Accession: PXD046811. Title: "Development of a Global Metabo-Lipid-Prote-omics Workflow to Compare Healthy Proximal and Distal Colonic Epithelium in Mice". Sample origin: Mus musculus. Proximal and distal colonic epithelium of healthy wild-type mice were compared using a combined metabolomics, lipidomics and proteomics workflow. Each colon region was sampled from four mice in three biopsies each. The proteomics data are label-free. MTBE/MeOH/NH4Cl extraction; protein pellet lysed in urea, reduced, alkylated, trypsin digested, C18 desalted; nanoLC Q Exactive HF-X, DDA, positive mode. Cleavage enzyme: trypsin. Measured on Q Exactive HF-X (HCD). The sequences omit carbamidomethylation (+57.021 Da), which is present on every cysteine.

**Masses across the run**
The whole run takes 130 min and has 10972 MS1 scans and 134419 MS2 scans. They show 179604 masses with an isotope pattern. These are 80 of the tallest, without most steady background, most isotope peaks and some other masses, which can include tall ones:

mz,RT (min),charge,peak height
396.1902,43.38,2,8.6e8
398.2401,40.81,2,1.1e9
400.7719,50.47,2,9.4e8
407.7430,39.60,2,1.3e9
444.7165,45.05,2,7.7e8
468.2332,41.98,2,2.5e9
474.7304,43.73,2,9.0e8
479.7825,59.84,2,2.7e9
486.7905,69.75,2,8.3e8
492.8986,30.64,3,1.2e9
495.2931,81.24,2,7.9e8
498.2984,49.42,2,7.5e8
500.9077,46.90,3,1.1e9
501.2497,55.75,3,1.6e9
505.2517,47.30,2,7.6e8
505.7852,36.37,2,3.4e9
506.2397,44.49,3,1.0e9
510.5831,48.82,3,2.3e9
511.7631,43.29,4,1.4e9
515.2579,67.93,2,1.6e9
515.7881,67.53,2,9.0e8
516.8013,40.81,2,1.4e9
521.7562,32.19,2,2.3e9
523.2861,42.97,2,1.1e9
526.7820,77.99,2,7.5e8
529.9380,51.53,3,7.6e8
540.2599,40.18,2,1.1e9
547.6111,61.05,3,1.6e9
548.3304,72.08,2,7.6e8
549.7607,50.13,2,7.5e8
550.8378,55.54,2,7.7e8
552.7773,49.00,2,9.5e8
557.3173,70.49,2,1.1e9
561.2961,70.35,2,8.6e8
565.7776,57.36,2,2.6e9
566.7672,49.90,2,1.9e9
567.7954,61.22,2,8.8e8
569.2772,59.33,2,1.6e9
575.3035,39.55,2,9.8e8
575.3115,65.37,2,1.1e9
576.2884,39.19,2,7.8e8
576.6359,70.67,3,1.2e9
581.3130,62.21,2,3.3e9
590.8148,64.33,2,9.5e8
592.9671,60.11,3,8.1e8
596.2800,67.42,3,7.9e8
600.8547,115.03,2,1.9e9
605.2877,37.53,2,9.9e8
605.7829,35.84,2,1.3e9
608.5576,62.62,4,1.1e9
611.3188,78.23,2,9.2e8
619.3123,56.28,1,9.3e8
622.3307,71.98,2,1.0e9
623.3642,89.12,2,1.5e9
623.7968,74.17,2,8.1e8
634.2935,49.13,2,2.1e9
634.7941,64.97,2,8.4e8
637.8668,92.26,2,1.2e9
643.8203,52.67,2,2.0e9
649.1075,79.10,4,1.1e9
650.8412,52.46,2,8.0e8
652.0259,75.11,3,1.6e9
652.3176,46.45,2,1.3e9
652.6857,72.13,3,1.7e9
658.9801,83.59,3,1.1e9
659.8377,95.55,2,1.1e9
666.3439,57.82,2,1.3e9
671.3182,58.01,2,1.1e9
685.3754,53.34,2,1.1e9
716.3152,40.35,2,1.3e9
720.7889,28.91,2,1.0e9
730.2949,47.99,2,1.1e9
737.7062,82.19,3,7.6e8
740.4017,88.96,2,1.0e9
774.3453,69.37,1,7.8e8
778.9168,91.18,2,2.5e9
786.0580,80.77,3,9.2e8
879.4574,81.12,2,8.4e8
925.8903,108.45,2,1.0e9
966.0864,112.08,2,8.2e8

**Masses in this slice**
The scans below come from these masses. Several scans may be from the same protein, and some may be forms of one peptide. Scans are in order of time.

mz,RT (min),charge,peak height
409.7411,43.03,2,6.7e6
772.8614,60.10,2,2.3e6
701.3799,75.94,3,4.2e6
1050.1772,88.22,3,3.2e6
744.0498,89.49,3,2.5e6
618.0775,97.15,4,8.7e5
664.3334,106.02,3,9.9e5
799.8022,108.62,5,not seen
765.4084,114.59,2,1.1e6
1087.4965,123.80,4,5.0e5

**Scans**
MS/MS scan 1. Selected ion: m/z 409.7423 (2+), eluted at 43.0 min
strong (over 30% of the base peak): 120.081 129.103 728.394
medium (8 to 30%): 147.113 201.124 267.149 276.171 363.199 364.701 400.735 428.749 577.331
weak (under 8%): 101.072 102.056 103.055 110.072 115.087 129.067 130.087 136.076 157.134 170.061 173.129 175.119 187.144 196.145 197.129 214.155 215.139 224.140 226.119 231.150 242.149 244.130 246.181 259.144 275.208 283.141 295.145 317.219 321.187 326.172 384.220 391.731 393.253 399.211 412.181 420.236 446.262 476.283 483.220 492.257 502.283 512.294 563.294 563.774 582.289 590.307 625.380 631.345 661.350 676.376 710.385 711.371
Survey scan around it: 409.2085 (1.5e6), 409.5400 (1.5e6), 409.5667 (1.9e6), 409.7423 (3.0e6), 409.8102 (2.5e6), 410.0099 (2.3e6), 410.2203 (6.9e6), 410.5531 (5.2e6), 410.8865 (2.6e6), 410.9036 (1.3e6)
Matches:
- QLTISTR (very high)
Protein: Beta-1,4 N-acetylgalactosaminyltransferase 2 (B4galnt2, Q09199)
Ions assigned: 363.199 -> y3; 577.331 -> y5; 400.735 -> p-H2O^2; 276.171 -> y2; 476.283 -> y4; 175.119 -> y1; 214.155 -> a2; 224.140 -> b2-H2O; 101.072 -> a1; 326.172 -> b3-NH3; 259.144 -> y2-NH3; 242.149 -> b2

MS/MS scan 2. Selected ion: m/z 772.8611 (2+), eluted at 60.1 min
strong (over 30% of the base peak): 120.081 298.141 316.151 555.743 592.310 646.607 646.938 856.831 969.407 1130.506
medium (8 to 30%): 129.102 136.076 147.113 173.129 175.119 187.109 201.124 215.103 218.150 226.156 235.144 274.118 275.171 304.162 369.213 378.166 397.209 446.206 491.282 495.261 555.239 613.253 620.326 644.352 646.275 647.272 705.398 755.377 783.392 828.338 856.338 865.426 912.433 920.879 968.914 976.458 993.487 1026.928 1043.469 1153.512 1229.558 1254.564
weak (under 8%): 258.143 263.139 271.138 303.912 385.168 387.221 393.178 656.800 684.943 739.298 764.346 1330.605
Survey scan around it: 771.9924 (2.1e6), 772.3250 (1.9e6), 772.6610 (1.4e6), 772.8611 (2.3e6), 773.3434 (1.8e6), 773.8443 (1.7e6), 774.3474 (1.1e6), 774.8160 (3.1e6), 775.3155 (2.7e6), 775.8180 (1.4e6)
Matches:
- VDTVSMEYESSVAK (very high)
Protein: Beta-1,4 N-acetylgalactosaminyltransferase 2 (B4galnt2, Q09199)
Ions assigned: 1130.506 -> y10; 298.141 -> b3-H2O; 316.151 -> b3; 912.433 -> y8; 129.102 -> y1-H2O; 136.076 -> Y immonium; 215.103 -> b2; 1043.469 -> y9; 783.392 -> y7; 397.209 -> b4-H2O; 147.113 -> y1; 491.282 -> y5; 201.124 -> y2-NH3; 620.326 -> y6; 187.109 -> a2; 218.150 -> y2; 258.143 -> int(SVA); 764.346 -> p-NH3^2; 387.221 -> y4-NH3

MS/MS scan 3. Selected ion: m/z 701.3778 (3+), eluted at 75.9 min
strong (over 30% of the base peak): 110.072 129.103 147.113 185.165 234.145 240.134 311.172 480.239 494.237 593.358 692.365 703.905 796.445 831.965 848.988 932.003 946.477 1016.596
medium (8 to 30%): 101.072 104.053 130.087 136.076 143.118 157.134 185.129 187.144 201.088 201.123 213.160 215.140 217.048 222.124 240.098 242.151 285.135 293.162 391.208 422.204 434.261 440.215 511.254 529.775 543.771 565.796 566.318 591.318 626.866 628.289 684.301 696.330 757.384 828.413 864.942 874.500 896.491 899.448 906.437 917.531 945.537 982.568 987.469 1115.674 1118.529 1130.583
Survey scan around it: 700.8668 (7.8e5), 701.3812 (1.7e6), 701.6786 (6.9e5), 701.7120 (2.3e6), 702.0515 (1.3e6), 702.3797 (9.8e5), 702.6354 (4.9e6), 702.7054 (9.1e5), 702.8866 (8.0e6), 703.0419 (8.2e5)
Matches:
- [Gln->pyro-Glu]-QKAEAGQPGHVVELQLSLSK (very high)
Protein: Synaptopodin-2 (Synpo2, Q91YE8)
Ions assigned: 129.103 -> y1-H2O; 703.905 -> y13^2; 1016.596 -> y9; 494.237 -> b10^2; 240.134 -> b2; 110.072 -> H immonium; 311.172 -> b3; 831.965 -> y16^2; 147.113 -> y1; 234.145 -> y2; 796.445 -> y15^2; 932.003 -> y18^2; 917.531 -> y8; 1115.674 -> y10; 543.771 -> b11^2; 293.162 -> b3-H2O; 434.261 -> y4; 130.087 -> y1-NH3; 440.215 -> b4; 626.866 -> y11^2; 222.124 -> b2-H2O; 896.491 -> y17^2; 101.072 -> Q immonium; 696.330 -> b7; 511.254 -> b5; 987.469 -> b10; 201.123 -> int(LS); 242.151 -> int(LQ); 201.088 -> int(AE); 391.208 -> int(PGHV); 422.204 -> b4-H2O

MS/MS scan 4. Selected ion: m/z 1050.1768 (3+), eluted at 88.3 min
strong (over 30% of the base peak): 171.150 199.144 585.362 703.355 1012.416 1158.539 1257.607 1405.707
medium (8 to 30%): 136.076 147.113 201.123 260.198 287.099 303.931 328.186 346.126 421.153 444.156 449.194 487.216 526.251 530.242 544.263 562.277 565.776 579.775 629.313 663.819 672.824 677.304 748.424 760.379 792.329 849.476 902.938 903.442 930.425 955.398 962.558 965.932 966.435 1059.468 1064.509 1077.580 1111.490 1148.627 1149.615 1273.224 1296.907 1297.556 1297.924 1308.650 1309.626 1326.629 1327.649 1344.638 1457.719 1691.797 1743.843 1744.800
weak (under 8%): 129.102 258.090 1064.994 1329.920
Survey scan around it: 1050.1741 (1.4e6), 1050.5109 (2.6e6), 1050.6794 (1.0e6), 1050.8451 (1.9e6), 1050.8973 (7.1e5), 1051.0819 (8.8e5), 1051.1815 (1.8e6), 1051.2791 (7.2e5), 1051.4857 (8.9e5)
Matches:
- ASGSGLREGDEVVSIN[Deamidated]GNPCADLTYPEVIK (high)
- ASGSGLREGDEVVSINGN[Deamidated]PCADLTYPEVIK (very low)
Protein: Synaptopodin-2 (Synpo2, Q91YE8)
Ions assigned (first sequence): 703.355 -> y12^2; 585.362 -> y5; 1405.707 -> y12; 1257.607 -> b13; 1158.539 -> b12; 171.150 -> int(VV-CO); 199.144 -> int(VV); 748.424 -> y6; 1077.580 -> y9; 849.476 -> y7; 579.775 -> b12^2; 1059.468 -> b11; 663.819 -> b14-H2O^2; 1148.627 -> y10; 287.099 -> int(N[Deamidated]GN); 1457.719 -> b15; 1344.638 -> b14; 962.558 -> y8; 1691.797 -> y15; 1326.629 -> b14-H2O; 530.242 -> b11^2; 444.156 -> int(PCAD); 672.824 -> b14^2; 903.442 -> y16^2 isotope; 1308.650 -> y11; 260.198 -> y2; 147.113 -> y1; 328.186 -> int(EVV); 760.379 -> y13^2; 136.076 -> Y immonium; 930.425 -> b10; 902.938 -> y16^2; 201.123 -> int(SI); 629.313 -> b13^2; 258.090 -> int(PC); 129.102 -> y1-H2O

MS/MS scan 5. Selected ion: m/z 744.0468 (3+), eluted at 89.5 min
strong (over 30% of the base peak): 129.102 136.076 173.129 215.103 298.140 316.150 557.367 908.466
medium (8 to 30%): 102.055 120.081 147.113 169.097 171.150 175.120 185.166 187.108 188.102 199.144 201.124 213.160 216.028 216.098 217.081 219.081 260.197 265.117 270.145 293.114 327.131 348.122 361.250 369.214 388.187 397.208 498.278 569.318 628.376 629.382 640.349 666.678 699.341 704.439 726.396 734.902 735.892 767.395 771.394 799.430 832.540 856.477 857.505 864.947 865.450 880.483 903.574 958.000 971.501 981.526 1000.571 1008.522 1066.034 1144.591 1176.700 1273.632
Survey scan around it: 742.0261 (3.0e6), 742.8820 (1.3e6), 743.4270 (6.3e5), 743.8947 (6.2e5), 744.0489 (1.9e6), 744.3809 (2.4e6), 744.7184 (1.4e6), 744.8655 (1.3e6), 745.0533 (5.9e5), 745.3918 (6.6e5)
Relative to scan 2, this peptide measures about 685.41 Da heavier. The peaks in common include scan 2's b2, b3 and y1. Moved by the same mass: scan 2's y2 to 903.574 (y8 here), y5 to 1176.700 (y11 here).
Matches:
- VDTVSMEYESSVAKFPVTIK (very high)
Protein: Beta-1,4 N-acetylgalactosaminyltransferase 2 (B4galnt2, Q09199)
Ions assigned: 908.466 -> y16^2; 215.103 -> b2; 298.140 -> b3-H2O; 316.150 -> b3; 136.076 -> Y immonium; 129.102 -> y1-H2O; 173.129 -> int(TV-CO); 557.367 -> y5; 147.113 -> y1; 799.430 -> y14^2; 865.450 -> y15^2 isotope; 187.108 -> a2; 1008.522 -> y18^2; 734.902 -> y13^2; 704.439 -> y6; 201.124 -> int(TV); 397.208 -> b4-H2O; 864.947 -> y15^2; 120.081 -> F immonium; 293.114 -> int(EY); 903.574 -> y8; 1176.700 -> y11; 260.197 -> y2; 348.122 -> int(SME); 726.396 -> y13-NH3^2; 1066.034 -> y19^2; 958.000 -> y17^2; 217.081 -> int(DT); 219.081 -> int(SM); 102.055 -> E immonium; 265.117 -> int(EY-CO)

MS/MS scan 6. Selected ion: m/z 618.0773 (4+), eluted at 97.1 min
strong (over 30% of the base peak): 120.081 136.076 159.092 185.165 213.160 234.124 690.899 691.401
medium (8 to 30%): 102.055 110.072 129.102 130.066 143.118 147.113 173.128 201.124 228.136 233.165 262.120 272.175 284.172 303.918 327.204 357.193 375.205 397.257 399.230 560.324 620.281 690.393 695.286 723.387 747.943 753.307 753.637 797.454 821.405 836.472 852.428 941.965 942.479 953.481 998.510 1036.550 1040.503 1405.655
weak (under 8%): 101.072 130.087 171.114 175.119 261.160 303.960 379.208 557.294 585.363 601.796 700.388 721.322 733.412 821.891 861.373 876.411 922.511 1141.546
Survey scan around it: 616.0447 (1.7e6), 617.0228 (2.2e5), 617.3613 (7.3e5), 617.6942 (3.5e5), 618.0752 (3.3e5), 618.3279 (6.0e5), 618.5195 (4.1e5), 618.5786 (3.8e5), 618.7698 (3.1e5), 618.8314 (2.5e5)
Matches:
- VLNFILQHVTYTSTEYYLHK (very high)
Protein: Beta-1,4 N-acetylgalactosaminyltransferase 2 (B4galnt2, Q09199)
Ions assigned: 185.165 -> a2; 136.076 -> Y immonium; 120.081 -> F immonium; 213.160 -> b2; 234.124 -> int(NF-CO); 129.102 -> y1-H2O; 110.072 -> H immonium; 723.387 -> y5; 262.120 -> int(NF); 284.172 -> y2; 147.113 -> y1; 173.128 -> int(VT-CO); 228.136 -> int(LN); 375.205 -> int(LNF); 852.428 -> y6; 998.510 -> y16^2; 560.324 -> y4; 201.124 -> int(VT); 953.481 -> y7; 1040.503 -> y8; 941.965 -> y15^2; 1405.655 -> y11; 821.405 -> y13^2; 327.204 -> b3; 102.055 -> E immonium; 397.257 -> y3; 233.165 -> int(FI-CO); 1141.546 -> y9; 130.087 -> y1-NH3; 379.208 -> int(LQH); 101.072 -> Q immonium; 261.160 -> int(FI); 876.411 -> y14-H2O^2

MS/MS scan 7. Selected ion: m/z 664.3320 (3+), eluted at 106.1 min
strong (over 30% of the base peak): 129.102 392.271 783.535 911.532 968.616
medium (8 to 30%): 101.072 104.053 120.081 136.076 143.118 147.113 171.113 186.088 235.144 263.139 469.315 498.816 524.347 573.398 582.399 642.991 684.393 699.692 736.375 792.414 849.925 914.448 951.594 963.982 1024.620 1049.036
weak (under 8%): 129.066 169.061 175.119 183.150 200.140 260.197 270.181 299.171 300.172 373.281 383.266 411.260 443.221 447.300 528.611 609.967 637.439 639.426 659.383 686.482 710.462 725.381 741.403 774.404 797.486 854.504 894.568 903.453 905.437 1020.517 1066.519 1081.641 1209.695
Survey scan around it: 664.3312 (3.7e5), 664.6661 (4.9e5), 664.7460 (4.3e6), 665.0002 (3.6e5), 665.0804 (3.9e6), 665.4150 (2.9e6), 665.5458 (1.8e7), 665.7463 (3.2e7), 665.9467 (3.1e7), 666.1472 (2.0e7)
Matches:
- YVLWVDDDFLFSDKTK (high)
Protein: Beta-1,4 N-acetylgalactosaminyltransferase 2 (B4galnt2, Q09199)
Ions assigned: 129.102 -> y1-H2O; 914.448 -> y15^2; 136.076 -> Y immonium; 235.144 -> a2; 120.081 -> F immonium; 263.139 -> b2; 147.113 -> y1; 725.381 -> y6

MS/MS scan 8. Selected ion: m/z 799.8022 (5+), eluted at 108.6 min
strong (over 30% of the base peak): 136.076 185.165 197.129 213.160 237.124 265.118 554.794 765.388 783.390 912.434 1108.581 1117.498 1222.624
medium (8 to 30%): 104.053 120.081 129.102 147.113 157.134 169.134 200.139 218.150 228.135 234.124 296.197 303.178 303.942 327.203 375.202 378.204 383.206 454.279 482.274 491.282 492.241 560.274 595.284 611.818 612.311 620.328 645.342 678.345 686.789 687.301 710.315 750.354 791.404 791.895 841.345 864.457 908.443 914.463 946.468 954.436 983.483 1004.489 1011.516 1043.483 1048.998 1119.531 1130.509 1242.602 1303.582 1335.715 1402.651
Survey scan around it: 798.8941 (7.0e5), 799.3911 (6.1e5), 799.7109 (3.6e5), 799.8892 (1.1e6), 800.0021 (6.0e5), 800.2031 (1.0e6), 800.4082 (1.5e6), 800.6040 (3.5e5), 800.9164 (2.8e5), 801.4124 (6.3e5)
Compared with scan 6, the neutral mass is about 1525.69 Da heavier. The peaks in common include scan 6's b2, b3 and y1.
Matches:
- VLNFILQHVTYTSTEYYLHKVDTVSMEYESSVAK (high)
Protein: Beta-1,4 N-acetylgalactosaminyltransferase 2 (B4galnt2, Q09199)
Ions assigned: 185.165 -> a2; 765.388 -> y7-H2O; 783.390 -> y7; 213.160 -> b2; 912.434 -> y8; 136.076 -> Y immonium; 750.354 -> y19^3; 1130.509 -> y10; 620.328 -> y6; 120.081 -> F immonium; 1043.483 -> y9; 491.282 -> y5; 200.139 -> y2-H2O; 327.203 -> b3; 147.113 -> y1; 104.053 -> M immonium; 375.202 -> int(LNF); 218.150 -> y2; 946.468 -> b16-H2O^2; 129.102 -> y1-H2O
Looks chimeric with: TYINPFVSFIDQR [z=2] - 265.118 -> b2; 303.178 -> y2; 378.204 -> b3; 864.457 -> y7; 1108.581 -> y9; 1222.624 -> y10

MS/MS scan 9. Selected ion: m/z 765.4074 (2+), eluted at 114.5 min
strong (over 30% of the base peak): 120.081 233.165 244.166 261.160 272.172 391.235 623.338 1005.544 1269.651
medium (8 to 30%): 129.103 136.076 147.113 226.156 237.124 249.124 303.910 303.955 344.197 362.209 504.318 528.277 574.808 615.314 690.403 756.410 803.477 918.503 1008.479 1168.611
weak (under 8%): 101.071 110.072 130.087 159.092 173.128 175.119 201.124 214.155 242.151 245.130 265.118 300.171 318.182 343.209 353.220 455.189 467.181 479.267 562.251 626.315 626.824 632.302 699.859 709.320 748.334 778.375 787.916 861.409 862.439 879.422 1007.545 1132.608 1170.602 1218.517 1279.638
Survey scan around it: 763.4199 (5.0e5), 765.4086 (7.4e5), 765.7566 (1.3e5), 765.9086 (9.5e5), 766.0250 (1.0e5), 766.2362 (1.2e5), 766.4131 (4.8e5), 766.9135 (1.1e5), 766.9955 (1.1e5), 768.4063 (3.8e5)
Matches:
- LFTYSDIWLFPK (very high)
Protein: Beta-1,4 N-acetylgalactosaminyltransferase 2 (B4galnt2, Q09199)
Ions assigned: 233.165 -> a2; 120.081 -> F immonium; 244.166 -> y2; 261.160 -> b2; 391.235 -> y3; 1005.544 -> y8; 1269.651 -> y10; 237.124 -> int(TY-CO); 129.103 -> y1-H2O; 136.076 -> Y immonium; 1168.611 -> y9; 362.209 -> b3; 690.403 -> y5; 344.197 -> b3-H2O; 147.113 -> y1; 918.503 -> y7; 803.477 -> y6; 249.124 -> int(FT); 1008.479 -> b8-H2O; 756.410 -> p-H2O^2; 504.318 -> y4; 226.156 -> y2-H2O; 265.118 -> int(TY); 159.092 -> W immonium; 245.130 -> int(FP); 699.859 -> y11-H2O^2; 300.171 -> int(IW); 626.824 -> y10-NH3^2; 130.087 -> y1-NH3; 709.320 -> b6-H2O; 467.181 -> int(TYSD)

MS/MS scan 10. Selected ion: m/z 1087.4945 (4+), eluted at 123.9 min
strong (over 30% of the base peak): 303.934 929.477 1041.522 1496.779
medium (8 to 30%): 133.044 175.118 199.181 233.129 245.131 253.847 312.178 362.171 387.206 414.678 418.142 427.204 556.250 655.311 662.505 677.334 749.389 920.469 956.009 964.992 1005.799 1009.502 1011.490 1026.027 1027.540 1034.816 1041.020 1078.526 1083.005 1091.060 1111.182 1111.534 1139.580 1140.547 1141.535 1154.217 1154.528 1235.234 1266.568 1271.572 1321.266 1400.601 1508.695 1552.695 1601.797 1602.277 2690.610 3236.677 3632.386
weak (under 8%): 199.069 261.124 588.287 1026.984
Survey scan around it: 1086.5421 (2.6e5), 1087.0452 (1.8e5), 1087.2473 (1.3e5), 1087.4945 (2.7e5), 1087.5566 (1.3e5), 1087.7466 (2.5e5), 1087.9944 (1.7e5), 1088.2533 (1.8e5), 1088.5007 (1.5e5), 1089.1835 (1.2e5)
Matches:
- LLCEQNEEEVSPQ[Deamidated]LFTFHEAVSQMVEMEEQVVEDHR (very low)
- LLCEQNEEEVSPQLFTFHEAVSQ[Deamidated]MVEMEEQVVEDHR (very low)
- LLCEQN[Deamidated]EEEVSPQLFTFHEAVSQMVEMEEQVVEDHR (very low)
Protein: Kinesin-like protein KIF2A (Kif2a, P28740), if the peptide is right
Ions assigned (first sequence): 1508.695 -> y25^2; 312.178 -> y2; 556.250 -> y4; 1400.601 -> y11; 387.206 -> b3; 199.181 -> a2; 1111.182 -> y28^3; 1141.535 -> y19^2; 1011.490 -> y8; 655.311 -> y5; 1140.547 -> y9; 427.204 -> y3; 133.044 -> C(cam) immonium; 1271.572 -> y10; 1083.005 -> p-H2O^4; 418.142 -> int(CEQ); 175.118 -> y1; 1235.234 -> y31^3

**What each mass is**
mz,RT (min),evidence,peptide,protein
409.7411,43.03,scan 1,QLTISTR,B4galnt2
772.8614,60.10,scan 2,VDTVSMEYESSVAK,B4galnt2
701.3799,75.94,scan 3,[Gln->pyro-Glu]-QKAEAGQPGHVVELQLSLSK,Synpo2
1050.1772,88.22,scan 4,ASGSGLREGDEVVSIN[Deamidated]GNPCADLTYPEVIK (site uncertain),Synpo2
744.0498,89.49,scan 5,VDTVSMEYESSVAKFPVTIK,B4galnt2
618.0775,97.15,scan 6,VLNFILQHVTYTSTEYYLHK,B4galnt2
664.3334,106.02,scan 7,YVLWVDDDFLFSDKTK,B4galnt2
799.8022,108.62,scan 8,VLNFILQHVTYTSTEYYLHKVDTVSMEYESSVAK,B4galnt2
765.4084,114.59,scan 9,LFTYSDIWLFPK,B4galnt2
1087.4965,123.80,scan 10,LLCEQNEEEVSPQ[Deamidated]LFTFHEAVSQMVEMEEQVVEDHR (only a guess),"Kif2a, if the peptide is right"

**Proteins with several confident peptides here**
- Scans 1, 2, 5, 6, 7, 8 and 9: 7 peptides of Beta-1,4 N-acetylgalactosaminyltransferase 2 (B4galnt2, Q09199). These scans cover residues 69-80, 198-204, 208-247 and 339-354 of its 510 residues.
- Scans 3 and 4: 2 peptides of Synaptopodin-2 (Synpo2, Q91YE8). These scans cover residues 42-71 and 180-199 of its 1087 residues.